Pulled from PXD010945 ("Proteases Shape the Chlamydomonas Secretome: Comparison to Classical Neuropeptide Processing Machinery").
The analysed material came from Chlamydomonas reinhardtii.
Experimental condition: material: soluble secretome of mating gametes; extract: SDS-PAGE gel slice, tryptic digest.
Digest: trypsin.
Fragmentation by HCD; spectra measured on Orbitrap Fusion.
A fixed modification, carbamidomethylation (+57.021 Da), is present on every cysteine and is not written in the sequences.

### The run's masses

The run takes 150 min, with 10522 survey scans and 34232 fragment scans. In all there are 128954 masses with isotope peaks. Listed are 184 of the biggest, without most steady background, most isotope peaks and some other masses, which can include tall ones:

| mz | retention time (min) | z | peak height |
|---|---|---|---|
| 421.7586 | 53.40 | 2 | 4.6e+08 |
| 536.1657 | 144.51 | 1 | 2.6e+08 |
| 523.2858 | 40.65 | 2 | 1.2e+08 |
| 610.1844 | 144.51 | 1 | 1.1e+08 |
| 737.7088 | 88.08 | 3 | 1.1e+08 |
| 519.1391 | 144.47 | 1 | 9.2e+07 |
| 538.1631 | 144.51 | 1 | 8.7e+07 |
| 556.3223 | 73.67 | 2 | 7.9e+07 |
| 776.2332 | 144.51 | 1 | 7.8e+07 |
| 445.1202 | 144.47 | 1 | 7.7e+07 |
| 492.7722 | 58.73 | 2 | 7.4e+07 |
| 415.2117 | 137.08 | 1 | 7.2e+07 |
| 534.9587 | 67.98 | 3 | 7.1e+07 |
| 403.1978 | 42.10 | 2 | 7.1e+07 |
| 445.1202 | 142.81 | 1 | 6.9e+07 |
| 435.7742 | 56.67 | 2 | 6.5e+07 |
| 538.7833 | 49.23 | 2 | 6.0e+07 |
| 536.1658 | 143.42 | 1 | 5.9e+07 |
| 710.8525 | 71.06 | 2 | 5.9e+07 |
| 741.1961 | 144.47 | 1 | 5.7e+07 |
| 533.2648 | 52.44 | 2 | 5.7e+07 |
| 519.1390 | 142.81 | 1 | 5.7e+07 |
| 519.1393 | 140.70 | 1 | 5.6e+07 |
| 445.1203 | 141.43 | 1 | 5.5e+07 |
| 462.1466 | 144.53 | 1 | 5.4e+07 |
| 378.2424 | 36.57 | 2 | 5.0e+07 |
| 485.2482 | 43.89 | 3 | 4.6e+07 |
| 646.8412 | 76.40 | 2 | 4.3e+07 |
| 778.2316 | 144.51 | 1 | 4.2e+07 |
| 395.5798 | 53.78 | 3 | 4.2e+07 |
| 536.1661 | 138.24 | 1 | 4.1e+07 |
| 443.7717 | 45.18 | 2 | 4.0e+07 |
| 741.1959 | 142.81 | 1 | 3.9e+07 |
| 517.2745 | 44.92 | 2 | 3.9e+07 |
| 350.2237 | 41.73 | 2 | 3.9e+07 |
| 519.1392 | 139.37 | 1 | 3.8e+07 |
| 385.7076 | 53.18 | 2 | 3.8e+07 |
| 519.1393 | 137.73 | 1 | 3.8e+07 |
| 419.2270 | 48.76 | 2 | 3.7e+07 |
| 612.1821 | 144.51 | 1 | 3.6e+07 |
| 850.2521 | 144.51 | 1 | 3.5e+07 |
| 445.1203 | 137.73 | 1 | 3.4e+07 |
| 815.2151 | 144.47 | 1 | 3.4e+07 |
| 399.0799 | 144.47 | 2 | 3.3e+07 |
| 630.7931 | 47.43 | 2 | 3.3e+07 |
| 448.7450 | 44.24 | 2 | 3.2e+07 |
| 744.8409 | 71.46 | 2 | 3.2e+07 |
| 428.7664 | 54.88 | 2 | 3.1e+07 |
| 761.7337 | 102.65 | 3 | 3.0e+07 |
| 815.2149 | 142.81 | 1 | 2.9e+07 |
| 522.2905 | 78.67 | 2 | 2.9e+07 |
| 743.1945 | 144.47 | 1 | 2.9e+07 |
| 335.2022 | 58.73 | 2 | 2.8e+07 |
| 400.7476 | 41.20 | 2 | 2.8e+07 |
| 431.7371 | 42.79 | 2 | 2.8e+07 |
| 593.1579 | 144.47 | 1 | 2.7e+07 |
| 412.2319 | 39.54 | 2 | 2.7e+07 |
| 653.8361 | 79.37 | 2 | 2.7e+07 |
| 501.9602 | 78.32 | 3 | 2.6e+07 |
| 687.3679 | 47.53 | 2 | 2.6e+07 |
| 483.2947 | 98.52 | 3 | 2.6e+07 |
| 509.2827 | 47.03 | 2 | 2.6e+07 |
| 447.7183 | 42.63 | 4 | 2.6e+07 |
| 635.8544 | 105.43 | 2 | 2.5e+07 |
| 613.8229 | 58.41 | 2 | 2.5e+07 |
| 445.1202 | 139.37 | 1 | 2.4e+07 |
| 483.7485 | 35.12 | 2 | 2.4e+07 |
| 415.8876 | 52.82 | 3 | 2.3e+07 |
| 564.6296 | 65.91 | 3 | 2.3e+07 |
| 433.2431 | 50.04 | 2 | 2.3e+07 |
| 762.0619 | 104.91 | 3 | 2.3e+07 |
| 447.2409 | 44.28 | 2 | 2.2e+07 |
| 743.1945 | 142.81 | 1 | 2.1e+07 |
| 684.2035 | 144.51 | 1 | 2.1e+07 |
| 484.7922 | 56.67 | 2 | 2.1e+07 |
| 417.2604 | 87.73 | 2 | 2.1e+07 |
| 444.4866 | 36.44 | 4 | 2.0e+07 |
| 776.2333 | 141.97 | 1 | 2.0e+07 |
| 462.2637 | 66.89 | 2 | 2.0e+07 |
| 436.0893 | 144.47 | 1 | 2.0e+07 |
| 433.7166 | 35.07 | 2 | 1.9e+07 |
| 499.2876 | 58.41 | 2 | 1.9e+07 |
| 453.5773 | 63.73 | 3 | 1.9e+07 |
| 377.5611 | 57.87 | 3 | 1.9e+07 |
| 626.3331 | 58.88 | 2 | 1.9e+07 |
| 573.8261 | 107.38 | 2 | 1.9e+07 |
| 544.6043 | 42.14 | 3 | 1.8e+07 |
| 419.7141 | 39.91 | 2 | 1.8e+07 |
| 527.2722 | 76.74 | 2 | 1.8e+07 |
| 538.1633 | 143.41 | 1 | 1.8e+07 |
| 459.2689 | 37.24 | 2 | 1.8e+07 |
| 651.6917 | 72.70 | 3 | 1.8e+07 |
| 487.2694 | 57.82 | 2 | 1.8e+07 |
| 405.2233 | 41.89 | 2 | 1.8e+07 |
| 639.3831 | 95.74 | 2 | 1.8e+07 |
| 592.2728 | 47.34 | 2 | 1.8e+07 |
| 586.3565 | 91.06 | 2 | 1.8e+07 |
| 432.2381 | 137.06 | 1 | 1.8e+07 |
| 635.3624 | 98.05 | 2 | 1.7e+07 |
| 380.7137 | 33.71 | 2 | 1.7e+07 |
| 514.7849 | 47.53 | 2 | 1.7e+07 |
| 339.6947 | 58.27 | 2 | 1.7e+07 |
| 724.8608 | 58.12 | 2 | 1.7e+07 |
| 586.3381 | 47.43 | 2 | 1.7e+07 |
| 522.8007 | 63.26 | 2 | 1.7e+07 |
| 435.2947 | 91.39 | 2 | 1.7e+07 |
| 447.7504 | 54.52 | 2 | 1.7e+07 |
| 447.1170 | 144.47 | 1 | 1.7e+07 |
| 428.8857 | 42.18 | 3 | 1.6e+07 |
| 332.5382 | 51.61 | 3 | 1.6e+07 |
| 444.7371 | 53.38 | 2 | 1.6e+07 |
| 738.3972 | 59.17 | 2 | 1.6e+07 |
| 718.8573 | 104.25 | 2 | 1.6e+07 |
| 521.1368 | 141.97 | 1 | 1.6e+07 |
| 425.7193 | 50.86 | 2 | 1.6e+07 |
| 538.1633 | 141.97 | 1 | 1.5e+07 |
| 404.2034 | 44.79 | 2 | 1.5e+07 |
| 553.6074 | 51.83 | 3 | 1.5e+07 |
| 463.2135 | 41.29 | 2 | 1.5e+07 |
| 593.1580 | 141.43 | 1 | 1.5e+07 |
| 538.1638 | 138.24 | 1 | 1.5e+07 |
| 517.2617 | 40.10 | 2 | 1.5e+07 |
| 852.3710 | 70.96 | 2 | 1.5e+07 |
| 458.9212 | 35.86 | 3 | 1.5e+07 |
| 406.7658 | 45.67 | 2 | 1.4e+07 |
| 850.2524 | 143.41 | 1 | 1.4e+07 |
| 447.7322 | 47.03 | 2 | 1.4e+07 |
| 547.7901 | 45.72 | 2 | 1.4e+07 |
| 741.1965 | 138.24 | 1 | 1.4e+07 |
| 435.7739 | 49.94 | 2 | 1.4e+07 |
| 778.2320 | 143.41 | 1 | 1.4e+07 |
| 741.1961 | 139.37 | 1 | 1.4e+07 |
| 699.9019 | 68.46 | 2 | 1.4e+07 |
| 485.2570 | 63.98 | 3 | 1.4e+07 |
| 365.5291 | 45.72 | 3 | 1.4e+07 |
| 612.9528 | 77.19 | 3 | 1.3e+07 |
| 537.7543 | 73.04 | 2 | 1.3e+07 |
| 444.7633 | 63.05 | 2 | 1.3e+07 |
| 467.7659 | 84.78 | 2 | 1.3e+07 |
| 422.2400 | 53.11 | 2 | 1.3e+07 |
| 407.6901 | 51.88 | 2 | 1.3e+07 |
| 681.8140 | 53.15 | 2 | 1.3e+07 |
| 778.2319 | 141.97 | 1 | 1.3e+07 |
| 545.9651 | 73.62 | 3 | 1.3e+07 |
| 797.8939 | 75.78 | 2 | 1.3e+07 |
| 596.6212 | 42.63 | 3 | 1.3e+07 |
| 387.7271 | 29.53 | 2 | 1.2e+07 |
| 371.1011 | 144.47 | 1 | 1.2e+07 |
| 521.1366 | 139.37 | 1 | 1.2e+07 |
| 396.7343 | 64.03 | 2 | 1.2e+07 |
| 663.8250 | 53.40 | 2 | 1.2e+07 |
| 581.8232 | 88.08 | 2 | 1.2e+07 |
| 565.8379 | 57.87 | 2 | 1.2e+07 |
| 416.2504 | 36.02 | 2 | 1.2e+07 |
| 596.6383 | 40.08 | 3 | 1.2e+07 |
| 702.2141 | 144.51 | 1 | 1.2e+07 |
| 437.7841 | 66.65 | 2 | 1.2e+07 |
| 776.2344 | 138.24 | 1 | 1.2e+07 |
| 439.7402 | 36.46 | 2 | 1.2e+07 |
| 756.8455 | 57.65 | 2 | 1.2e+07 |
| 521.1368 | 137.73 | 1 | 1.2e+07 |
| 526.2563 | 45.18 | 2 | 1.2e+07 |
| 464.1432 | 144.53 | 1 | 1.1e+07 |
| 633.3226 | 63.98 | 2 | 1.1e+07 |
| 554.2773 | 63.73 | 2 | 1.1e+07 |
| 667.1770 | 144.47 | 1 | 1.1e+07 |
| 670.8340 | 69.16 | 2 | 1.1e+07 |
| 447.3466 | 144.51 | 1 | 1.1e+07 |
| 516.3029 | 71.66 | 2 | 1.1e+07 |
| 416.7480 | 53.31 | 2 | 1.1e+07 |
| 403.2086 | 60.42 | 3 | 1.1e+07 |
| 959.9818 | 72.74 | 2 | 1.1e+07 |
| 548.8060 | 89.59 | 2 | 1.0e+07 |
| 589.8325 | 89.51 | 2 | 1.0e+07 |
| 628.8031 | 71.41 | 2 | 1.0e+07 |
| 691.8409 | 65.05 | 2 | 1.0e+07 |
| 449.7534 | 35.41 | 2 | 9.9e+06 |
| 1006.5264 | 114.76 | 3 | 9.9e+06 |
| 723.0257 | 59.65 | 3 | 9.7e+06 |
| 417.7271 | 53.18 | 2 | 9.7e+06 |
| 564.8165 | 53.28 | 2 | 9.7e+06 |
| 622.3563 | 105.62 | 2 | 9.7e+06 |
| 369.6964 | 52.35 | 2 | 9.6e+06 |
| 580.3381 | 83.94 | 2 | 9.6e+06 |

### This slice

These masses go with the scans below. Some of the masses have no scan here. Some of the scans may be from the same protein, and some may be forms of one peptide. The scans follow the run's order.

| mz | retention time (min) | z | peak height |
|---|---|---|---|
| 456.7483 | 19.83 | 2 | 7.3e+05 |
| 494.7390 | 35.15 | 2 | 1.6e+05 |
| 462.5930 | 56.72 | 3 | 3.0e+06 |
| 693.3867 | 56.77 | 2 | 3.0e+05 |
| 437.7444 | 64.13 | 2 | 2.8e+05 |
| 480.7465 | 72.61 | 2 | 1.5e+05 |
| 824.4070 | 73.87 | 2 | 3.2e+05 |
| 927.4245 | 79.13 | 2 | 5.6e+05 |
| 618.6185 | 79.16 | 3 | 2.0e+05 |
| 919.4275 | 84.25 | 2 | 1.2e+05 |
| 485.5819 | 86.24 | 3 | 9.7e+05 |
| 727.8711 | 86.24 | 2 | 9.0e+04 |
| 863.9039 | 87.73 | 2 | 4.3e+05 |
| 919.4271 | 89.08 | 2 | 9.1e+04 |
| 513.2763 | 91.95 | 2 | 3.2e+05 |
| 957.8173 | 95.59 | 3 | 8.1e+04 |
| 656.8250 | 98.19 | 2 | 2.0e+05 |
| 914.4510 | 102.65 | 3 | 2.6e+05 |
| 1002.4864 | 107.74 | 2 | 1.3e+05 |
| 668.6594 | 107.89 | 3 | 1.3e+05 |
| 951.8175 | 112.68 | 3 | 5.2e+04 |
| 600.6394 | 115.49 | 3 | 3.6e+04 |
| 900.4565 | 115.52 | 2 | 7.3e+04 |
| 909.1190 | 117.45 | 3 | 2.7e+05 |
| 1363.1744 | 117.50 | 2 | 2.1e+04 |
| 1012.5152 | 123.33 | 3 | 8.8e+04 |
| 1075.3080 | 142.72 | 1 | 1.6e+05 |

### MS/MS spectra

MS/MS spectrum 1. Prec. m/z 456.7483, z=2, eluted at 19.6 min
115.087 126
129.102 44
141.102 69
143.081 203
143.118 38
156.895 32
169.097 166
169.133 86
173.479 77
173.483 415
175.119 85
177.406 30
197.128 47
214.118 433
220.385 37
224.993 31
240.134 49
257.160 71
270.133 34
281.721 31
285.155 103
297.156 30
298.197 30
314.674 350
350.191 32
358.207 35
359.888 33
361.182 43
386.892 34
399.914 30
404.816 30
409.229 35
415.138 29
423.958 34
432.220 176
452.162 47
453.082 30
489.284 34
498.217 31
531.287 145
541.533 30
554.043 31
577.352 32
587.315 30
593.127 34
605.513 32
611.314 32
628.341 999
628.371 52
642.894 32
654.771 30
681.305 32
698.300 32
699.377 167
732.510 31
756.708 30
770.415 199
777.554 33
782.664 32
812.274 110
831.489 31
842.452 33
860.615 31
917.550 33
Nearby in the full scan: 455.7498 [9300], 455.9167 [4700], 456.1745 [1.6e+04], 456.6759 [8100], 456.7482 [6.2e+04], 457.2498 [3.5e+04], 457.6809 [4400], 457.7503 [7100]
Top candidate: AAAAPVAGER
Probability correct: 99%
Close rivals: none close
Protein: Branched-chain-amino-acid aminotransferase (CHLRE_05g245900v5, A0A2K3DS60)
Annotated peaks: {"175.119": "y1 +R", "361.182": "y3 +GE", "432.220": "y4 +A", "531.287": "y5 +V", "628.341": "y6 +P", "314.674": "y6^2", "699.377": "y7 +A", "350.191": "y7^2", "770.415": "y8 +A", "143.081": "b2 +AA", "214.118": "b3 +A", "285.155": "b4 +A", "611.314": "y6-NH3", "115.087": "a2", "257.160": "a4", "141.102": "int(AP-CO)", "169.097": "int(AP)", "169.133": "int(PV-CO)", "197.128": "int(PV)", "240.134": "int(AAP)"}

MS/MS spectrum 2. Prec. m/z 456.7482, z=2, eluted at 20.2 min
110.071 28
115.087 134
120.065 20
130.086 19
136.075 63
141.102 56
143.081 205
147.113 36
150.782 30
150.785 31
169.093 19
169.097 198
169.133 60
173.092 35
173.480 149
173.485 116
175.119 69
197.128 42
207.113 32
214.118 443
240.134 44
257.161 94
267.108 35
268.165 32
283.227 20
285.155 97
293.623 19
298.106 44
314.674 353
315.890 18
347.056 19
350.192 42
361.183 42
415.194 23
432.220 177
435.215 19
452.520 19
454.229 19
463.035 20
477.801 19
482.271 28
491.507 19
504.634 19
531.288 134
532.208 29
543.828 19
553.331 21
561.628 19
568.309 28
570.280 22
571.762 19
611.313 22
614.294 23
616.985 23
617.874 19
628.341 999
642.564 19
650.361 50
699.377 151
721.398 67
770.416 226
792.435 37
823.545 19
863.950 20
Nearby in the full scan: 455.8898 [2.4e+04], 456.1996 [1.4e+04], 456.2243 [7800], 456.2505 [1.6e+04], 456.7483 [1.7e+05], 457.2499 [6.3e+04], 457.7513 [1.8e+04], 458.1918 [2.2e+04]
The same precursor as scan 1. Recurring here: that scan's y3, y4, y5, y6, y6^2, y7, y7^2 and y8.
Top candidate: AAAAPVAGER
Probability correct: 99%
Close rivals: none close
Protein: Branched-chain-amino-acid aminotransferase (CHLRE_05g245900v5, A0A2K3DS60)
Annotated peaks: {"175.119": "y1 +R", "361.183": "y3 +GE", "432.220": "y4 +A", "531.288": "y5 +V", "628.341": "y6 +P", "314.674": "y6^2", "699.377": "y7 +A", "350.192": "y7^2", "770.416": "y8 +A", "143.081": "b2 +AA", "214.118": "b3 +A", "285.155": "b4 +A", "415.194": "y4-NH3", "611.313": "y6-NH3", "115.087": "a2", "257.161": "a4", "141.102": "int(AP-CO)", "169.097": "int(AP)", "169.133": "int(PV-CO)", "197.128": "int(PV)", "240.134": "int(AAP)", "268.165": "int(APV)", "454.229": "int(PVAGE)"}

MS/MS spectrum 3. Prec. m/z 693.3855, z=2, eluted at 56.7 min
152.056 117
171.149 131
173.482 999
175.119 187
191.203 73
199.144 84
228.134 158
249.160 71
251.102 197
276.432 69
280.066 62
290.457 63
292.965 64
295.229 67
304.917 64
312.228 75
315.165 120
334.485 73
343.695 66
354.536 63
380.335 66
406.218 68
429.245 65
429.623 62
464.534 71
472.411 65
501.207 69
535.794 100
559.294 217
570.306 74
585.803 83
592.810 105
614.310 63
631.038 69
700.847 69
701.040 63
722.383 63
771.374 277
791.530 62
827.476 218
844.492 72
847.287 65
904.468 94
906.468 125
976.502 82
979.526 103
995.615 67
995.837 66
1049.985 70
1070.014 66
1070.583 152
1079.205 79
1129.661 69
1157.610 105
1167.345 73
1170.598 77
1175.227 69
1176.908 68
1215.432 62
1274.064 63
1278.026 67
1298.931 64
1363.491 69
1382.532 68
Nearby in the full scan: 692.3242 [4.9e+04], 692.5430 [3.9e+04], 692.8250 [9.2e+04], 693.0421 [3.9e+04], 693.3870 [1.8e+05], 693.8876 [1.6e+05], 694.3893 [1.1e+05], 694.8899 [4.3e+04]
Top candidate: VVLFRPDQNAAR
Probability correct: 90%
Close rivals: none close
Protein: Branched-chain-amino-acid aminotransferase (CHLRE_05g245900v5, A0A2K3DS60)
Annotated peaks: {"175.119": "y1 +R", "559.294": "y5", "771.374": "y7 +PD", "199.144": "b2 +VV", "312.228": "b3 +L", "827.476": "b7", "1170.598": "y10-NH3", "585.803": "y10-NH3^2", "171.149": "a2"}

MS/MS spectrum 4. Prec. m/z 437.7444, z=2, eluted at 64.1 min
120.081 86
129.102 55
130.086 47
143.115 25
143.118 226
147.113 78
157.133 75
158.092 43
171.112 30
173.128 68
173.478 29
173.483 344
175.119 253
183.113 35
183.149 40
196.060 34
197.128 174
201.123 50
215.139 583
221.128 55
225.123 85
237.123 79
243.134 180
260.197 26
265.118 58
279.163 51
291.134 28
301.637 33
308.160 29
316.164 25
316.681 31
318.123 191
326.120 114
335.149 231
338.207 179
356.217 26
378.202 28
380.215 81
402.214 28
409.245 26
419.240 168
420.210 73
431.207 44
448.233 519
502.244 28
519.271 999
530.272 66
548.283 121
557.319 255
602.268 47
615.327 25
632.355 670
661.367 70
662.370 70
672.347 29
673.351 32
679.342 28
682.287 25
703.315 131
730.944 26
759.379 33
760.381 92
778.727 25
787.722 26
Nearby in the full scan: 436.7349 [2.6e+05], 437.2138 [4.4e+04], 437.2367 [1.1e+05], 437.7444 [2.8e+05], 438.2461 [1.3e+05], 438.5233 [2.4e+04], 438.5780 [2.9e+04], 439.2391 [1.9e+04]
Top candidate: ELLAICR
Probability correct: 99%
Close rivals: none close
Protein: Coatomer subunit alpha (CHLRE_13g565850v5, A0A2K3CZA0)
Annotated peaks: {"175.119": "y1 +R", "335.149": "y2 +C", "448.233": "y3 +I", "519.271": "y4 +A", "632.355": "y5 +L", "316.681": "y5^2", "243.134": "b2 +EL", "356.217": "b3 +L", "158.092": "y1-NH3", "318.123": "y2-NH3", "431.207": "y3-NH3", "502.244": "y4-NH3", "615.327": "y5-NH3", "225.123": "b2-H2O", "338.207": "b3-H2O", "409.245": "b4-H2O", "215.139": "a2"}

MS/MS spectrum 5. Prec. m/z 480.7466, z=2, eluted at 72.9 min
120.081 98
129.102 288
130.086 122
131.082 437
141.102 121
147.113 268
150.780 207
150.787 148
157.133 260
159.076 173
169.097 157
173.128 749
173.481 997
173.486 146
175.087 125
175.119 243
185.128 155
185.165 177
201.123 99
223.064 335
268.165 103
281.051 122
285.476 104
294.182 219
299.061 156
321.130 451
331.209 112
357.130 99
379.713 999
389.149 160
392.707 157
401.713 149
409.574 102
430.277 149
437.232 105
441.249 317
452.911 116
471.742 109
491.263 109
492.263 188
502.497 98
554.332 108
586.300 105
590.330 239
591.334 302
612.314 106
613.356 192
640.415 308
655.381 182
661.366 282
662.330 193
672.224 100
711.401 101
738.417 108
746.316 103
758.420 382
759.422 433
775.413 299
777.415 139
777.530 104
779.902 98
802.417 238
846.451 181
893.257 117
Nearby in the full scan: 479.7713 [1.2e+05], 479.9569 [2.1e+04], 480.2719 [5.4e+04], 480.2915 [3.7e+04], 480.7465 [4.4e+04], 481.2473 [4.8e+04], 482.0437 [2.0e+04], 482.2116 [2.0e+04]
Top candidate: SAM[Oxidation]TIFFK
Probability correct: 99%
Close rivals: none close
Protein: Coatomer subunit alpha (CHLRE_13g565850v5, A0A2K3CZA0)
Annotated peaks: {"147.113": "y1 +K", "294.182": "y2 +F", "441.249": "y3 +F", "554.332": "y4 +I", "655.381": "y5 +T", "802.417": "y6 +M[Oxidation]", "401.713": "y6^2", "437.232": "y7^2 +A", "159.076": "b2 +SA", "129.102": "y1-H2O", "130.086": "y1-NH3", "738.417": "y6-CH4SO", "392.707": "y6-H2O^2", "389.149": "b4-H2O", "131.082": "a2", "471.742": "p-H2O^2", "120.081": "immonium F"}
Looks chimeric with: SLPAVASWK/2 at m/z 479.77, with b2 201.123, y4 491.263, y5 590.330, y6 661.366, y7 758.420

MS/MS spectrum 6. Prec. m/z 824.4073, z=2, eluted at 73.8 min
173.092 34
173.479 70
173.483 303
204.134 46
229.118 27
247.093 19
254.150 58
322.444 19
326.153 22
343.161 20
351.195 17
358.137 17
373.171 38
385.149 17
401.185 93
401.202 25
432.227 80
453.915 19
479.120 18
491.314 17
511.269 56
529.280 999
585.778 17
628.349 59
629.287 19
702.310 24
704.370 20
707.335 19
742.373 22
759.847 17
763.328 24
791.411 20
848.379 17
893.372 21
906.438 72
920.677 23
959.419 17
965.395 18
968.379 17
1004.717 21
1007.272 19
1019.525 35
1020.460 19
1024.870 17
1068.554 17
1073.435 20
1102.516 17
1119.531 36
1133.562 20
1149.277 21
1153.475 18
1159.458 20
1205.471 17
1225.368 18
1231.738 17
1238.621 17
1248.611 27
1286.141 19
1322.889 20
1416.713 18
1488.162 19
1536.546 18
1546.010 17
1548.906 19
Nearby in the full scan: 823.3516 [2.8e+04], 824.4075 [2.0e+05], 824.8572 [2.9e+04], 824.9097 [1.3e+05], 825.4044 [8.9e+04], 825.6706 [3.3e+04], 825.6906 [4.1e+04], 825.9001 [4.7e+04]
Top candidate: ATVENNLDYVPPMGK
Probability correct: 99%
Close rivals: none close
Protein: Branched-chain-amino-acid aminotransferase (CHLRE_05g245900v5, A0A2K3DS60)
Annotated peaks: {"204.134": "y2 +GK", "432.227": "y4 +PM", "529.280": "y5 +P", "628.349": "y6 +V", "791.411": "y7 +Y", "906.438": "y8 +D", "1019.525": "y9 +L", "1133.562": "y10 +N", "173.092": "b2 +AT", "401.202": "b4 +VE", "629.287": "b6 +NN", "742.373": "b7 +L", "1020.460": "b9 +DY", "1119.531": "b10 +V", "254.150": "b3-H2O", "229.118": "int(VE)", "326.153": "int(PPM)", "343.161": "int(VEN)", "358.137": "int(ENN)"}

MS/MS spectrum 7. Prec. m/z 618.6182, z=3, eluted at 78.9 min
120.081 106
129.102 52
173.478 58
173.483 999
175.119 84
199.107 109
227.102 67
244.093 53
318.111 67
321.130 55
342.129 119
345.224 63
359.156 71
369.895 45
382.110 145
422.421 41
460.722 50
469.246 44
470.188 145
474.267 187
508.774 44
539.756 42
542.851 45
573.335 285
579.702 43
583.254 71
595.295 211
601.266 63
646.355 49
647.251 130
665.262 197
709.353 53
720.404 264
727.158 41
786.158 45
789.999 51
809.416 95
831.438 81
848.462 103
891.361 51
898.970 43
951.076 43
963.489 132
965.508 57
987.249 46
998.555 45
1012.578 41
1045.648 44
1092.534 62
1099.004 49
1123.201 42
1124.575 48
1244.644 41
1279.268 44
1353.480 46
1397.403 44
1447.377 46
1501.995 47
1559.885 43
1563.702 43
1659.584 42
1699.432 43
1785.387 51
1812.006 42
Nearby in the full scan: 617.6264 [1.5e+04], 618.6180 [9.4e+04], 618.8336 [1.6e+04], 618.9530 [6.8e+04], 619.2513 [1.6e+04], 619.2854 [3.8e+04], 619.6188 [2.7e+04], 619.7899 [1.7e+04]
Top candidate: M[Oxidation]SM[Oxidation]PSVPEDQFVEAVR
Probability correct: 99%
Close rivals: none close
Protein: Branched-chain-amino-acid aminotransferase (CHLRE_05g245900v5, A0A2K3DS60)
Annotated peaks: {"175.119": "y1 +R", "345.224": "y3 +AV", "474.267": "y4 +E", "573.335": "y5 +V", "720.404": "y6 +F", "848.462": "y7 +Q", "963.489": "y8 +D", "1092.534": "y9 +E", "595.295": "y10^2 +P", "382.110": "b3 +M[Oxidation]SM[Oxidation]", "665.262": "b6 +PSV", "891.361": "b8 +PE", "831.438": "y7-NH3", "318.111": "b3-CH4SO", "601.266": "b6-CH4SO", "647.251": "b6-H2O", "342.129": "int(PED)", "470.188": "int(PEDQ)", "120.081": "immonium F"}

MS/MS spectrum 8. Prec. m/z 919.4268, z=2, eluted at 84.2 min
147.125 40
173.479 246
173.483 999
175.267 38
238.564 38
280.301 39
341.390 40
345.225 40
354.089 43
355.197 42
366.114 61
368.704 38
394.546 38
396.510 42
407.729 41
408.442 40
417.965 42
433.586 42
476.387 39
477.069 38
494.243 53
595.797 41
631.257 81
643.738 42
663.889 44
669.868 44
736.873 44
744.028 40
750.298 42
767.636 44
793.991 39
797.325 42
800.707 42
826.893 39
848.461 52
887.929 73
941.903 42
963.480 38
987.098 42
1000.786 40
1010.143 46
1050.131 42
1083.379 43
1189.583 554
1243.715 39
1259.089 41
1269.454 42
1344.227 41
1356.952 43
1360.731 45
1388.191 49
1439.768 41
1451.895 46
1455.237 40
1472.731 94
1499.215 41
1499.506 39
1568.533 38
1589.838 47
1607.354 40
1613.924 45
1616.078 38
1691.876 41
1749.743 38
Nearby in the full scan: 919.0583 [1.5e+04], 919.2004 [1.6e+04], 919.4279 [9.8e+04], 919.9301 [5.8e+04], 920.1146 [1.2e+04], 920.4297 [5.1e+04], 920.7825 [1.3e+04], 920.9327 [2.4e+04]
Relative to scan 7, the neutral mass is about 15.99 Da lighter. Shared peaks include that scan's y3, y7 and y8. Moved by the same mass: that scan's b3 to 366.114.
Top candidate: M[Oxidation]SMPSVPEDQFVEAVR
Probability correct: 50%
Close rivals: MSM[Oxidation]PSVPEDQFVEAVR 40%
The peaks do not settle the modification site.
Protein: Branched-chain-amino-acid aminotransferase (CHLRE_05g245900v5, A0A2K3DS60)
Annotated peaks for the leading candidate: {"345.225": "y3 +AVR", "848.461": "y7", "963.480": "y8 +D", "1189.583": "y10 +PE", "1472.731": "y13 +PSV", "736.873": "y13^2", "366.114": "b3 +M[Oxidation]SM", "631.257": "b6-H2O"}

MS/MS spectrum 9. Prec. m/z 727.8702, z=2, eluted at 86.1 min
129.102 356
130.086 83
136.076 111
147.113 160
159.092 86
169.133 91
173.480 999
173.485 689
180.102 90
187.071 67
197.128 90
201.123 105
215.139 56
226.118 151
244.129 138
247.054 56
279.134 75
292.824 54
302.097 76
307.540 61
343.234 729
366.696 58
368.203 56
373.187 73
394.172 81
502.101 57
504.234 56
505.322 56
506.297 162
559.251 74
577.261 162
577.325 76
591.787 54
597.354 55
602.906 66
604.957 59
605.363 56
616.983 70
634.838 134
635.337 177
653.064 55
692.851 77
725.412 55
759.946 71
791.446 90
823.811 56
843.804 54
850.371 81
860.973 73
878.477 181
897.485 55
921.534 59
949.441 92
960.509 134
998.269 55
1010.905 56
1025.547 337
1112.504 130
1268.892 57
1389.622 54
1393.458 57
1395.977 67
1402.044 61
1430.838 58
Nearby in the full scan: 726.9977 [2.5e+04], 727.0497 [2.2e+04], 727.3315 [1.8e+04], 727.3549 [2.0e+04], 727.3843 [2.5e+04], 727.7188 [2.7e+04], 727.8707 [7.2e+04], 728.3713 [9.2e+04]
Top candidate: ADDKFSWVYPVK
Probability correct: 99%
Close rivals: none close
Protein: Branched-chain-amino-acid aminotransferase (CHLRE_05g245900v5, A0A2K3DS60)
Annotated peaks: {"147.113": "y1 +K", "343.234": "y3 +PV", "506.297": "y4 +Y", "605.363": "y5 +V", "791.446": "y6 +W", "878.477": "y7 +S", "1025.547": "y8 +F", "577.325": "y9^2 +K", "634.838": "y10^2 +D", "187.071": "b2 +AD", "302.097": "b3 +D", "577.261": "b5 +KF", "850.371": "b7 +SW", "949.441": "b8 +V", "1112.504": "b9 +Y", "129.102": "y1-H2O", "130.086": "y1-NH3", "559.251": "b5-H2O", "373.187": "int(SWV)", "136.076": "immonium Y", "159.092": "immonium W", "635.337": "y10^2 isotope"}

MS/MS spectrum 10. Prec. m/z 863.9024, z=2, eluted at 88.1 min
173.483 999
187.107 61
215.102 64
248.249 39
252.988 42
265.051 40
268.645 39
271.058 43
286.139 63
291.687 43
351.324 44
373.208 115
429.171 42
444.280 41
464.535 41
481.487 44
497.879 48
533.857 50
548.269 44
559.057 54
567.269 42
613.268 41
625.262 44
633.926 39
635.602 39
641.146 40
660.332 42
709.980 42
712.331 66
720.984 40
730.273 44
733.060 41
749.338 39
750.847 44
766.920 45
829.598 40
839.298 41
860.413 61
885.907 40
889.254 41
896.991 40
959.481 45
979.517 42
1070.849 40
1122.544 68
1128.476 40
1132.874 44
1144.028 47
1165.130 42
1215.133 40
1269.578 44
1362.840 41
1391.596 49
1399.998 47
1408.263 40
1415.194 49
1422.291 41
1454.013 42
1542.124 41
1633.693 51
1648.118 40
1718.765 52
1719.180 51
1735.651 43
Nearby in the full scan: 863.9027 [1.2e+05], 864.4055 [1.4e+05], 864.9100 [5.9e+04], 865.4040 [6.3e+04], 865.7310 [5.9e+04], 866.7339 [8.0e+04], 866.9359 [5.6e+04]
Top candidate: DVAATM[Oxidation]YVAEWTPEK
Probability correct: 99%
Close rivals: none close
Protein: Branched-chain-amino-acid aminotransferase (CHLRE_05g245900v5, A0A2K3DS60)
Annotated peaks: {"373.208": "y3 +PEK", "660.332": "y5 +WT", "860.413": "y7 +AE", "959.481": "y8 +V", "1122.544": "y9 +Y", "1269.578": "y10 +M[Oxidation]", "215.102": "b2 +DV", "286.139": "b3 +A", "712.331": "y12-H2O^2", "187.107": "a2"}

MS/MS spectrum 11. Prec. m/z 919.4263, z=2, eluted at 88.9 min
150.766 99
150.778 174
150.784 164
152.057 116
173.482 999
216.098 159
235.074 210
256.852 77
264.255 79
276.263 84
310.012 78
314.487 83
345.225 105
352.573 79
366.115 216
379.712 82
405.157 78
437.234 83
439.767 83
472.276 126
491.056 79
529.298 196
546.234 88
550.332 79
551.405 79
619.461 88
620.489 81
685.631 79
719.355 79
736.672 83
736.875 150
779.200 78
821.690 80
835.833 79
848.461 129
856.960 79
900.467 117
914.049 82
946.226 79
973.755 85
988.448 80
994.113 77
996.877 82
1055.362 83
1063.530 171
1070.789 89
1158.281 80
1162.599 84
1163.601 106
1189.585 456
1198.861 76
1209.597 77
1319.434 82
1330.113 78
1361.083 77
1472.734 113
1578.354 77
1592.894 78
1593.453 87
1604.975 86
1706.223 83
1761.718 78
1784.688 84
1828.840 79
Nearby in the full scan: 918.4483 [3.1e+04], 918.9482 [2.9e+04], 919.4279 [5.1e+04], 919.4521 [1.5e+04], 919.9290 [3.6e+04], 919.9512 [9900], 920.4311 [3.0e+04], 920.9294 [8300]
Compared with scan 7, this peptide measures about 15.99 Da lighter. Recurring here: that scan's y3 and y7. Moved by the same mass: that scan's b3 to 366.115.
Top candidate: M[Oxidation]SMPSVPEDQFVEAVR
Probability correct: 85%
Close rivals: none close
Protein: Branched-chain-amino-acid aminotransferase (CHLRE_05g245900v5, A0A2K3DS60)
Annotated peaks: {"345.225": "y3 +AVR", "848.461": "y7", "1189.585": "y10 +PED", "1472.734": "y13 +PSV", "736.875": "y13^2", "235.074": "b2 +M[Oxidation]S", "366.115": "b3 +M"}
Looks chimeric with: NTGCLQVYELEGPDLK/2 at m/z 918.45, with b2 216.098, y4 472.276, y5 529.298, b5 546.234, y8 900.467, y9 1063.530, y10 1162.599

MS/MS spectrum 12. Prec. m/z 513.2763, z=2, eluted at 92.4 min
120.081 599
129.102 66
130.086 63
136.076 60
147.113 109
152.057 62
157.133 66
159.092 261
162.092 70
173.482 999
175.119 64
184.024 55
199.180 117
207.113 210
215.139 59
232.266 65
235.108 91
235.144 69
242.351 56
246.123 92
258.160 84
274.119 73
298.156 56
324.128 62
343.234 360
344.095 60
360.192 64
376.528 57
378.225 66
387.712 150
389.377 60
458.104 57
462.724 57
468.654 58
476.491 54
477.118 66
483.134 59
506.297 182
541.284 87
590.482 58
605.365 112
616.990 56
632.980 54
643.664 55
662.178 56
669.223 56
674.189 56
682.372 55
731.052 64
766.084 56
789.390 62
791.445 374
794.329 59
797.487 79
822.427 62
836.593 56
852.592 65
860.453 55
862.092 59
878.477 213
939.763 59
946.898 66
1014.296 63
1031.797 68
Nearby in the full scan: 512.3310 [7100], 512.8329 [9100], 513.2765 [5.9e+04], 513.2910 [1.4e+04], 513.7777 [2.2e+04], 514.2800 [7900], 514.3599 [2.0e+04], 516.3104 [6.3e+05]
Compared with scan 9, this peptide measures about 429.19 Da lighter. The peaks in common include scan 9's y1, y3, y4, y5, y6 and y7.
Top candidate: FSWVYPVK
Probability correct: 99%
Close rivals: none close
Protein: Branched-chain-amino-acid aminotransferase (CHLRE_05g245900v5, A0A2K3DS60)
Annotated peaks: {"147.113": "y1 +K", "343.234": "y3 +PV", "506.297": "y4 +Y", "605.365": "y5 +V", "791.445": "y6 +W", "878.477": "y7 +S", "235.108": "b2 +FS", "129.102": "y1-H2O", "130.086": "y1-NH3", "387.712": "y6-NH3^2", "207.113": "a2", "246.123": "int(SW-CO)", "274.119": "int(SW)", "360.192": "int(VYP)", "120.081": "immonium F", "136.076": "immonium Y", "159.092": "immonium W"}

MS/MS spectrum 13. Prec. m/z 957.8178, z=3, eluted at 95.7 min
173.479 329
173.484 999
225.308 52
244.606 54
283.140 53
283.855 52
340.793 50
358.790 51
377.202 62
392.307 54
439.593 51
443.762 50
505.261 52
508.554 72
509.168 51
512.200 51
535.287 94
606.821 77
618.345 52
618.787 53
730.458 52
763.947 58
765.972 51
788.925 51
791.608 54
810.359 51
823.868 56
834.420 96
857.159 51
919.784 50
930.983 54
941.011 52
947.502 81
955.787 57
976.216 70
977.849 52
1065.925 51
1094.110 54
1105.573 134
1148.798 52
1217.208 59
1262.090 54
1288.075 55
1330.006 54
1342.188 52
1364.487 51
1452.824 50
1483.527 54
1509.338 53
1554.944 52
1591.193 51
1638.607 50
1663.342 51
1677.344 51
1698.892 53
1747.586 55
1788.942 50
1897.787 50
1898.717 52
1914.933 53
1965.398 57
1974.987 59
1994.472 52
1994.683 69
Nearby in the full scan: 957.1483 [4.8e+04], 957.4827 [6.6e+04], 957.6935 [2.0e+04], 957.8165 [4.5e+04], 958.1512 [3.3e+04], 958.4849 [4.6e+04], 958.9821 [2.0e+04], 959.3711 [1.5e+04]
Top candidate: KAYTAPGQAGPVALEM[Oxidation]YSALTDIQTEK picked at isotope +2
Probability correct: 90%
Close rivals: none close
Protein: Branched-chain-amino-acid aminotransferase (CHLRE_05g245900v5, A0A2K3DS60)
Annotated peaks: {"377.202": "y3 +TEK", "505.261": "y4 +Q", "618.345": "y5 +I", "834.420": "y7 +TD", "947.502": "y8 +L", "1105.573": "y10 +SA", "535.287": "b5", "606.821": "b13^2"}

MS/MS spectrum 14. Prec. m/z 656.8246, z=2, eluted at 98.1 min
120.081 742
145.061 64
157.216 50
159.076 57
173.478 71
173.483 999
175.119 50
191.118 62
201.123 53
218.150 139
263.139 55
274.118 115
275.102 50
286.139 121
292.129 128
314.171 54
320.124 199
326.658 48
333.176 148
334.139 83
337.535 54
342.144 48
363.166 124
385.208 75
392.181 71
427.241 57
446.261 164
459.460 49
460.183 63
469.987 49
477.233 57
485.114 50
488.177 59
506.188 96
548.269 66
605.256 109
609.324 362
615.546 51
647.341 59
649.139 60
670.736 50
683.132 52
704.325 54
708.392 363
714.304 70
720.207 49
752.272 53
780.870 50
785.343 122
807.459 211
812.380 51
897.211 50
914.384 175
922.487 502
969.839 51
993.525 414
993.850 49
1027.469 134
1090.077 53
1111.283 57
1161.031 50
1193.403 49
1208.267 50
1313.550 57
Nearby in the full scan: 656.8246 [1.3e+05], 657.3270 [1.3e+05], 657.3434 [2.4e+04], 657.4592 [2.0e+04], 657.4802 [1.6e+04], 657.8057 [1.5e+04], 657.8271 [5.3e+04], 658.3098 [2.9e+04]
Top candidate: N[Deamidated]GFADVVYLDAK
Probability correct: 98%
Close rivals: none close
Protein: Branched-chain-amino-acid aminotransferase (CHLRE_05g245900v5, A0A2K3DS60)
Annotated peaks: {"218.150": "y2 +AK", "333.176": "y3 +D", "446.261": "y4 +L", "609.324": "y5 +Y", "708.392": "y6 +V", "807.459": "y7 +V", "922.487": "y8 +D", "993.525": "y9 +A", "320.124": "b3 +N[Deamidated]GF", "506.188": "b5 +AD", "605.256": "b6 +V", "704.325": "b7 +V", "201.123": "y2-NH3", "488.177": "b5-H2O", "145.061": "a2", "292.129": "a3", "263.139": "int(VY)", "286.139": "int(ADV)", "314.171": "int(DVV)", "334.139": "int(FAD)", "385.208": "int(ADVV)", "392.181": "int(YLD)", "477.233": "int(DVVY)", "120.081": "immonium F"}

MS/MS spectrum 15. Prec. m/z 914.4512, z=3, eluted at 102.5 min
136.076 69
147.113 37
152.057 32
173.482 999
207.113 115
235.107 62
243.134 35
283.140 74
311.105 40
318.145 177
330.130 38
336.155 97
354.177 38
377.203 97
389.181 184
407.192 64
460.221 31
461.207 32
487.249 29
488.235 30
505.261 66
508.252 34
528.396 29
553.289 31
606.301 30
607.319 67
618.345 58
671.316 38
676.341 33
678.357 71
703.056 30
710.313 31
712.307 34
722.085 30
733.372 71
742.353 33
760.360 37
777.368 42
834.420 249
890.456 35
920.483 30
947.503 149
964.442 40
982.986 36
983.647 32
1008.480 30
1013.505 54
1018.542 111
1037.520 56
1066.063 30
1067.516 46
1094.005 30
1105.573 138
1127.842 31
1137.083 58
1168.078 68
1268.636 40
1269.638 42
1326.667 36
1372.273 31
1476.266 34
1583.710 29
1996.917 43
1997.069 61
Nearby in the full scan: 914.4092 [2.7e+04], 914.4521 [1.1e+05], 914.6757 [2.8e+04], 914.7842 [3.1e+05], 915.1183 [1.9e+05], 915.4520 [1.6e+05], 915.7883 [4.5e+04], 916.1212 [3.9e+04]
Top candidate: AYTAPGQAGPVALEM[Oxidation]YSALTDIQTEK
Probability correct: 99%
Close rivals: none close
Protein: Branched-chain-amino-acid aminotransferase (CHLRE_05g245900v5, A0A2K3DS60)
Annotated peaks: {"147.113": "y1 +K", "377.203": "y3 +TE", "505.261": "y4 +Q", "618.345": "y5 +I", "733.372": "y6 +D", "834.420": "y7 +T", "947.503": "y8 +L", "1018.542": "y9 +A", "1105.573": "y10 +S", "553.289": "y10^2", "1268.636": "y11 +Y", "1168.078": "y22^2", "235.107": "b2 +AY", "336.155": "b3 +T", "407.192": "b4 +A", "760.360": "b8", "1013.505": "b11 +GPV", "1326.667": "b14 +ALE", "487.249": "y4-H2O", "488.235": "y4-NH3", "982.986": "y18-NH3^2", "318.145": "b3-H2O", "389.181": "b4-H2O", "671.316": "b7-H2O", "742.353": "b8-H2O", "1067.516": "b12-NH3", "207.113": "a2", "243.134": "int(LE)", "283.140": "int(PGQ)", "311.105": "int(M[Oxidation]Y)", "354.177": "int(APGQ)", "461.207": "int(ALEM[Oxidation])", "508.252": "int(PGQAGP)", "136.076": "immonium Y", "1269.638": "y11 isotope"}

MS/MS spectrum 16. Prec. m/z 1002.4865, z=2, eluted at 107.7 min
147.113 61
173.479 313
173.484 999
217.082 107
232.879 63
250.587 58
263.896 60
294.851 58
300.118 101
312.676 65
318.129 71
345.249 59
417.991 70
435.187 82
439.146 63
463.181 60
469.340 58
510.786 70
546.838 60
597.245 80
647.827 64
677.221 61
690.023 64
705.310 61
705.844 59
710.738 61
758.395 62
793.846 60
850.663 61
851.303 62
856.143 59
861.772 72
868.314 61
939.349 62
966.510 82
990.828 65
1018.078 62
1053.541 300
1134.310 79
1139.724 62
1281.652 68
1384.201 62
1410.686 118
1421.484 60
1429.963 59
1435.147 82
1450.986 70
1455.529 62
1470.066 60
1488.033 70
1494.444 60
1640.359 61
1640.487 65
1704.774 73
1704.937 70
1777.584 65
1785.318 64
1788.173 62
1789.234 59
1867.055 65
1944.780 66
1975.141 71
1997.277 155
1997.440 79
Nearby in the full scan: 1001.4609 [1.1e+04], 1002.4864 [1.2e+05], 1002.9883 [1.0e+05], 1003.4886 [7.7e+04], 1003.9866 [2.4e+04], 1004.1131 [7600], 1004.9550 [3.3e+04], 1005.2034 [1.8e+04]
Top candidate: TDTYLEEVSSCNIFVVK
Probability correct: 99%
Close rivals: none close
Protein: Branched-chain-amino-acid aminotransferase (CHLRE_05g245900v5, A0A2K3DS60)
Annotated peaks: {"147.113": "y1 +K", "345.249": "y3 +VV", "966.510": "y8", "1053.541": "y9 +S", "1281.652": "y11 +EV", "1410.686": "y12 +E", "705.844": "y12^2", "217.082": "b2 +TD", "318.129": "b3 +T", "300.118": "b3-H2O", "463.181": "b4-H2O", "705.310": "b6-H2O"}

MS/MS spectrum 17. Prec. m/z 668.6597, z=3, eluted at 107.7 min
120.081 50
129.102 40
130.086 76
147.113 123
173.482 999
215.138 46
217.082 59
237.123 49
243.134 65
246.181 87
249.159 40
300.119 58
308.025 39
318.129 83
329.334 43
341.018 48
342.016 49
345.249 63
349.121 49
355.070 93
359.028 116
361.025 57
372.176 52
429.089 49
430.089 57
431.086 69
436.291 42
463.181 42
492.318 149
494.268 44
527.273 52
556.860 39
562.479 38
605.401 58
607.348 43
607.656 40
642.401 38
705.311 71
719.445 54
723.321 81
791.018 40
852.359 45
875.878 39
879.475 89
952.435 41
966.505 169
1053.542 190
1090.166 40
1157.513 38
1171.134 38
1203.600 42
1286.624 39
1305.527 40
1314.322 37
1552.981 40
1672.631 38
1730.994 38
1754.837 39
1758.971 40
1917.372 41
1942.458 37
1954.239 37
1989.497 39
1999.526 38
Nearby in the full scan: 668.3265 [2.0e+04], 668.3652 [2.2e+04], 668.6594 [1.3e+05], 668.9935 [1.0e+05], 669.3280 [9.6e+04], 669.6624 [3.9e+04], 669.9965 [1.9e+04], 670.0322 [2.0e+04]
The same neutral mass as scan 16, in a different charge state and at about the same time. Recurring here: scan 16's b2, b3, y1, y3, y8 and y9.
Top candidate: TDTYLEEVSSCNIFVVK
Probability correct: 99%
Close rivals: none close
Protein: Branched-chain-amino-acid aminotransferase (CHLRE_05g245900v5, A0A2K3DS60)
Annotated peaks: {"147.113": "y1 +K", "246.181": "y2 +V", "345.249": "y3 +V", "492.318": "y4 +F", "605.401": "y5 +I", "719.445": "y6 +N", "879.475": "y7 +C", "966.505": "y8 +S", "1053.542": "y9 +S", "527.273": "y9^2", "217.082": "b2 +TD", "318.129": "b3 +T", "723.321": "b6 +YLE", "852.359": "b7 +E", "129.102": "y1-H2O", "130.086": "y1-NH3", "300.119": "b3-H2O", "463.181": "b4-H2O", "705.311": "b6-H2O", "372.176": "int(LEE)", "120.081": "immonium F"}

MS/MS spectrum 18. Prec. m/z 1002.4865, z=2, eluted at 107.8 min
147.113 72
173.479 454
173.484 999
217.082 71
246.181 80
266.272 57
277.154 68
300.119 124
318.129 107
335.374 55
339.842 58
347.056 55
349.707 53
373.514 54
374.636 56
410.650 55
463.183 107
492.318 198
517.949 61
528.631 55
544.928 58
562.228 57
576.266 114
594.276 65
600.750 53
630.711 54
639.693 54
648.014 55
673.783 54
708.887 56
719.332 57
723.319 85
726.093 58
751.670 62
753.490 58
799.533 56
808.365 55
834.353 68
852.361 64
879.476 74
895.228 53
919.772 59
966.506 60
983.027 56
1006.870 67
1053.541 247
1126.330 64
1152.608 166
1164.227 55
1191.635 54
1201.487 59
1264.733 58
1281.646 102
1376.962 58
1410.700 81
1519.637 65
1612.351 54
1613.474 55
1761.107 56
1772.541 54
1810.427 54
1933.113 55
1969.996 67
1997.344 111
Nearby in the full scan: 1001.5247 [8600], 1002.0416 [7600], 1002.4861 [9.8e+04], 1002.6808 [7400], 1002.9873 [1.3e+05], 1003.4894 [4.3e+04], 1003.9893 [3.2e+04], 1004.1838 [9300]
Same precursor as scan 16 and at about the same time. Recurring here: that scan's b2, b3, y1, y8, y9, y11 and y12.
Top candidate: TDTYLEEVSSCNIFVVK
Probability correct: 99%
Close rivals: none close
Protein: Branched-chain-amino-acid aminotransferase (CHLRE_05g245900v5, A0A2K3DS60)
Annotated peaks: {"147.113": "y1 +K", "246.181": "y2 +V", "492.318": "y4 +FV", "879.476": "y7 +CNI", "966.506": "y8 +S", "1053.541": "y9 +S", "1152.608": "y10 +V", "1281.646": "y11 +E", "1410.700": "y12 +E", "217.082": "b2 +TD", "318.129": "b3 +T", "594.276": "b5 +YL", "723.319": "b6 +E", "852.361": "b7 +E", "300.119": "b3-H2O", "463.183": "b4-H2O", "576.266": "b5-H2O", "834.353": "b7-H2O"}

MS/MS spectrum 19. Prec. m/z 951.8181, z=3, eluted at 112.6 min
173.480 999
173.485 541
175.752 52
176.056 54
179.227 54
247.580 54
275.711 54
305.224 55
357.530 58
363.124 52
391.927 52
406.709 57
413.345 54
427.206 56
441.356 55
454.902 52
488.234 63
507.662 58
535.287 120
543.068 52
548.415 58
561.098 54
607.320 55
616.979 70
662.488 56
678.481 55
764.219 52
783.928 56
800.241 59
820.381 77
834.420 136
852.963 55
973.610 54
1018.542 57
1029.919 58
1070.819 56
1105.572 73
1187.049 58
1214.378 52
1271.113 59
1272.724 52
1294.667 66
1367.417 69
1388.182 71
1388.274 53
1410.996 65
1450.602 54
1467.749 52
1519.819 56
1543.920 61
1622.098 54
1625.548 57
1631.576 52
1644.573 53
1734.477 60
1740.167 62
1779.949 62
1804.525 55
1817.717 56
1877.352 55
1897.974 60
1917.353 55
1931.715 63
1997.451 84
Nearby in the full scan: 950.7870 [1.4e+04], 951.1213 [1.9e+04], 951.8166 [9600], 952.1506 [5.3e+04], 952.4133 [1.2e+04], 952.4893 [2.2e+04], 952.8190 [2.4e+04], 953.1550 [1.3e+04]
Against scan 15, this peptide measures about 112.10 Da heavier. Shared peaks include that scan's y7, y9 and y10.
Top candidate: KAYTAPGQAGPVALEMYSALTDIQTEK
Probability correct: 60%
Close rivals: none close
Protein: Branched-chain-amino-acid aminotransferase (CHLRE_05g245900v5, A0A2K3DS60), if the peptide is right
Annotated peaks: {"834.420": "y7", "1018.542": "y9 +AL", "1105.572": "y10 +S", "535.287": "b5", "488.234": "y4-NH3"}

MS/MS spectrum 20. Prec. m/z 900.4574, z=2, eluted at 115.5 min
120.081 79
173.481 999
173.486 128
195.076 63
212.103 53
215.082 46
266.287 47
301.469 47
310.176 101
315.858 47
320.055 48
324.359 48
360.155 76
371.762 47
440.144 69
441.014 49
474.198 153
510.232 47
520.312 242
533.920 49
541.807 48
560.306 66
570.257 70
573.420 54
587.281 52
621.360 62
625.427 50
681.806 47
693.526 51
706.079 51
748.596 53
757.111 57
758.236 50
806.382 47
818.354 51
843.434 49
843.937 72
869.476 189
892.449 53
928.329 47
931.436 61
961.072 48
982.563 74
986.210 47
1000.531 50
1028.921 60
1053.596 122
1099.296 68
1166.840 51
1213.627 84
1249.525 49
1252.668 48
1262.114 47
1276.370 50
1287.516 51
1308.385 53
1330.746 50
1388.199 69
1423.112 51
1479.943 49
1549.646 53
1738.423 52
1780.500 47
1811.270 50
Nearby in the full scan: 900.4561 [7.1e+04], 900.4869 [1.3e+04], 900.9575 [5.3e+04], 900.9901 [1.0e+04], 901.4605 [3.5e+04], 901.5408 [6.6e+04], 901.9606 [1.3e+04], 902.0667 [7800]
Top candidate: NPFDLCAITFTPIYK
Probability correct: 99%
Close rivals: none close
Protein: Coatomer subunit alpha (CHLRE_13g565850v5, A0A2K3CZA0)
Annotated peaks: {"310.176": "y2 +YK", "520.312": "y4 +PI", "621.360": "y5 +T", "869.476": "y7 +TF", "982.563": "y8 +I", "1053.596": "y9 +A", "1213.627": "y10 +C", "843.434": "y14^2", "212.103": "b2 +NP", "474.198": "b4 +FD", "587.281": "b5 +L", "818.354": "b7 +CA", "931.436": "b8 +I", "195.076": "b2-NH3", "570.257": "b5-NH3", "360.155": "int(PFD)", "120.081": "immonium F", "843.937": "y14^2 isotope"}

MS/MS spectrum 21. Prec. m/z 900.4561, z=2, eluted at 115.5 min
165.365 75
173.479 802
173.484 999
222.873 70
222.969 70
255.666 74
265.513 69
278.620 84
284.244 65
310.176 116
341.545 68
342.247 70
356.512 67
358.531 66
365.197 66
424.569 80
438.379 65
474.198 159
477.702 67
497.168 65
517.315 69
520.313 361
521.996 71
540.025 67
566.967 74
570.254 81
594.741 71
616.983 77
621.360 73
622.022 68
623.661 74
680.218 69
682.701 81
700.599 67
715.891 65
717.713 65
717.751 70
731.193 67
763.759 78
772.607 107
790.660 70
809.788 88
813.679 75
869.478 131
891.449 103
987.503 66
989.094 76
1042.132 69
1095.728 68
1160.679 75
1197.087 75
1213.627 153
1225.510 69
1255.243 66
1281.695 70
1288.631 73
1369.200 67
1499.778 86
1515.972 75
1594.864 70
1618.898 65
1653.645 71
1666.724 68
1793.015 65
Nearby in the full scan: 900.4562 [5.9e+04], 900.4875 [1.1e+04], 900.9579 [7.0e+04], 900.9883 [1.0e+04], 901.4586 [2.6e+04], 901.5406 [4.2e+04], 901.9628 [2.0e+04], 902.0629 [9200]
The same precursor as scan 20 and at about the same time. Recurring here: that scan's b4, y2, y4, y5, y7 and y10.
Top candidate: NPFDLCAITFTPIYK
Probability correct: 90%
Close rivals: none close
Protein: Coatomer subunit alpha (CHLRE_13g565850v5, A0A2K3CZA0)
Annotated peaks: {"310.176": "y2 +YK", "520.313": "y4 +PI", "621.360": "y5 +T", "869.478": "y7 +TF", "1213.627": "y10 +CAI", "474.198": "b4", "570.254": "b5-NH3", "891.449": "p-H2O^2"}

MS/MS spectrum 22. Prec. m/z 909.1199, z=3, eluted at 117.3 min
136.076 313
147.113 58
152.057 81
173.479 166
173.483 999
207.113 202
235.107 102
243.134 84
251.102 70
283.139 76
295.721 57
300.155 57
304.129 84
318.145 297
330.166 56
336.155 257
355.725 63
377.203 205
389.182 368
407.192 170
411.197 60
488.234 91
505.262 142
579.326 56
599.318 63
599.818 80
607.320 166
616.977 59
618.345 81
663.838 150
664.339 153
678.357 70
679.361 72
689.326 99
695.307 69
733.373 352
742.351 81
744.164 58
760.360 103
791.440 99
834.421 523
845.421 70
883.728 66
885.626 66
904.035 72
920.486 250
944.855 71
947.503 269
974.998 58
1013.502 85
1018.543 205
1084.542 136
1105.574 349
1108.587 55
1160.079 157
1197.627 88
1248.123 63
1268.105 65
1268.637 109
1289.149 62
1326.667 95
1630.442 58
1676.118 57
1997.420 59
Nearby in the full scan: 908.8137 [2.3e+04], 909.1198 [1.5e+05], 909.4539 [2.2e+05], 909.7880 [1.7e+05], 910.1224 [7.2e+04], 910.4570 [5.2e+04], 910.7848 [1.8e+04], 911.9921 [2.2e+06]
Compared with scan 15, the neutral mass is about 15.99 Da lighter. Recurring here: scan 15's y4, y5, y6, y7, y8, y9, y10 and y11. Moved by the same mass, divided by the ion's charge: that scan's y22^2 to 1160.079.
Top candidate: AYTAPGQAGPVALEMYSALTDIQTEK
Probability correct: 99%
Close rivals: none close
Protein: Branched-chain-amino-acid aminotransferase (CHLRE_05g245900v5, A0A2K3DS60)
Annotated peaks: {"147.113": "y1 +K", "377.203": "y3 +TE", "505.262": "y4 +Q", "618.345": "y5 +I", "733.373": "y6 +D", "834.421": "y7 +T", "947.503": "y8 +L", "1018.543": "y9 +A", "1105.574": "y10 +S", "1268.637": "y11 +Y", "1160.079": "y22^2", "235.107": "b2 +AY", "336.155": "b3 +T", "407.192": "b4 +A", "689.326": "b7 +PGQ", "760.360": "b8 +A", "1013.502": "b11 +GPV", "1084.542": "b12 +A", "1197.627": "b13 +L", "1326.667": "b14 +E", "488.234": "y4-NH3", "318.145": "b3-H2O", "389.182": "b4-H2O", "742.351": "b8-H2O", "207.113": "a2", "243.134": "int(LE)", "251.102": "int(YS)", "283.139": "int(PGQ)", "330.166": "int(LTD)", "411.197": "int(PGQAG)", "136.076": "immonium Y"}

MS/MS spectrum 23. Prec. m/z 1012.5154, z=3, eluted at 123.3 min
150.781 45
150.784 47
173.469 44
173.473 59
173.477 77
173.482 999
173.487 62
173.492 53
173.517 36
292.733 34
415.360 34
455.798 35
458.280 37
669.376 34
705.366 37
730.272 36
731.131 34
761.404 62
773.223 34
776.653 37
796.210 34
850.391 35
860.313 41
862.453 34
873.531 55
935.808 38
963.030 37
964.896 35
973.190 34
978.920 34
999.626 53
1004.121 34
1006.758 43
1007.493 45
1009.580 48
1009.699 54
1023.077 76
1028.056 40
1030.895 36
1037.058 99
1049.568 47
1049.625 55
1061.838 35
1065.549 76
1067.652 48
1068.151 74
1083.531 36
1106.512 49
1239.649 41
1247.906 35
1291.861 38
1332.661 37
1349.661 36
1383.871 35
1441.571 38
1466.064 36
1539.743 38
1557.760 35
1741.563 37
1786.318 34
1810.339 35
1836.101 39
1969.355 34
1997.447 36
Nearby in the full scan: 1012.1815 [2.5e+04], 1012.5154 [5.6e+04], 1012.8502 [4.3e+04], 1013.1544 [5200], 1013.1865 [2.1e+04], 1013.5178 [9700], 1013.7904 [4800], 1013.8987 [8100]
Top candidate: TWSGDVSTQPPTNPTLLYTLTGLEDSLK picked at isotope +1
Probability correct: 60%
Close rivals: none close
Protein: Coatomer subunit alpha (CHLRE_13g565850v5, A0A2K3CZA0), if the peptide is right
Annotated peaks: {"761.404": "y7", "862.453": "y8 +T", "1239.649": "y11 +YTL", "1037.058": "y19^2", "1028.056": "y19-H2O^2"}

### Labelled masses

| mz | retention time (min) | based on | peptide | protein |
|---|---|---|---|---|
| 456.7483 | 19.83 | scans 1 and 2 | AAAAPVAGER | Branched-chain-amino-acid aminotransferase (A0A2K3DS60) |
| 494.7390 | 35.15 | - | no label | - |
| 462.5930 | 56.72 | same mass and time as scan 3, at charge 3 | VVLFRPDQNAAR | Branched-chain-amino-acid aminotransferase (A0A2K3DS60) |
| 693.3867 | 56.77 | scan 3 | VVLFRPDQNAAR | Branched-chain-amino-acid aminotransferase (A0A2K3DS60) |
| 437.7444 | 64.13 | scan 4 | ELLAICR | Coatomer subunit alpha (A0A2K3CZA0) |
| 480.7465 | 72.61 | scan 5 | SAM[Oxidation]TIFFK | Coatomer subunit alpha (A0A2K3CZA0) |
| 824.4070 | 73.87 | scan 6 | ATVENNLDYVPPMGK | Branched-chain-amino-acid aminotransferase (A0A2K3DS60) |
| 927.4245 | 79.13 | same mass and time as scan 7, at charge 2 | M[Oxidation]SM[Oxidation]PSVPEDQFVEAVR | Branched-chain-amino-acid aminotransferase (A0A2K3DS60) |
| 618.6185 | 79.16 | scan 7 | M[Oxidation]SM[Oxidation]PSVPEDQFVEAVR | Branched-chain-amino-acid aminotransferase (A0A2K3DS60) |
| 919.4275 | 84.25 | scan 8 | M[Oxidation]SMPSVPEDQFVEAVR (site uncertain) | Branched-chain-amino-acid aminotransferase (A0A2K3DS60) |
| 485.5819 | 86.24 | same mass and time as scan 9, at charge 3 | ADDKFSWVYPVK | Branched-chain-amino-acid aminotransferase (A0A2K3DS60) |
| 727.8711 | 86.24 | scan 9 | ADDKFSWVYPVK | Branched-chain-amino-acid aminotransferase (A0A2K3DS60) |
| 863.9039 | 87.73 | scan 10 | DVAATM[Oxidation]YVAEWTPEK | Branched-chain-amino-acid aminotransferase (A0A2K3DS60) |
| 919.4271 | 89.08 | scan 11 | M[Oxidation]SMPSVPEDQFVEAVR | Branched-chain-amino-acid aminotransferase (A0A2K3DS60) |
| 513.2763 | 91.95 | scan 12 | FSWVYPVK | Branched-chain-amino-acid aminotransferase (A0A2K3DS60) |
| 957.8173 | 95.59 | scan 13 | KAYTAPGQAGPVALEM[Oxidation]YSALTDIQTEK picked at isotope +2 | Branched-chain-amino-acid aminotransferase (A0A2K3DS60) |
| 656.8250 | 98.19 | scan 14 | N[Deamidated]GFADVVYLDAK | Branched-chain-amino-acid aminotransferase (A0A2K3DS60) |
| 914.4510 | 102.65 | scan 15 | AYTAPGQAGPVALEM[Oxidation]YSALTDIQTEK | Branched-chain-amino-acid aminotransferase (A0A2K3DS60) |
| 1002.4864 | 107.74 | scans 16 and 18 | TDTYLEEVSSCNIFVVK | Branched-chain-amino-acid aminotransferase (A0A2K3DS60) |
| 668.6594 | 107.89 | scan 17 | TDTYLEEVSSCNIFVVK | Branched-chain-amino-acid aminotransferase (A0A2K3DS60) |
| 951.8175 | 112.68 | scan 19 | KAYTAPGQAGPVALEMYSALTDIQTEK (uncertain) | Branched-chain-amino-acid aminotransferase (A0A2K3DS60), if the peptide is right |
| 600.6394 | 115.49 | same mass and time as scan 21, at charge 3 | NPFDLCAITFTPIYK | Coatomer subunit alpha (A0A2K3CZA0) |
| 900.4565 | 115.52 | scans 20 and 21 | NPFDLCAITFTPIYK | Coatomer subunit alpha (A0A2K3CZA0) |
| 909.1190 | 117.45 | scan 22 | AYTAPGQAGPVALEMYSALTDIQTEK | Branched-chain-amino-acid aminotransferase (A0A2K3DS60) |
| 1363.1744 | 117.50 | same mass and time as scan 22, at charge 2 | AYTAPGQAGPVALEMYSALTDIQTEK | Branched-chain-amino-acid aminotransferase (A0A2K3DS60) |
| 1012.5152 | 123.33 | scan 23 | TWSGDVSTQPPTNPTLLYTLTGLEDSLK picked at isotope +1 (uncertain) | Coatomer subunit alpha (A0A2K3CZA0), if the peptide is right |
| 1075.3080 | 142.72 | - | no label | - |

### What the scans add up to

- Scans 1, 2, 3, 6, 7, 8, 9, 10, 11, 12, 13, 14, 15, 16, 17, 18 and 22: 11 peptides of Branched-chain-amino-acid aminotransferase (CHLRE_05g245900v5, A0A2K3DS60). These scans cover residues 45-54, 71-85, 127-138, 146-176, 259-287 and 358-396 of its 396 residues. Scan 19 may belong here too.
- Scans 4, 5, 20 and 21: 3 peptides of Coatomer subunit alpha (CHLRE_13g565850v5, A0A2K3CZA0). These scans cover residues 1075-1081, 1127-1134 and 1184-1198 of its 1245 residues. Scan 23 may belong here too.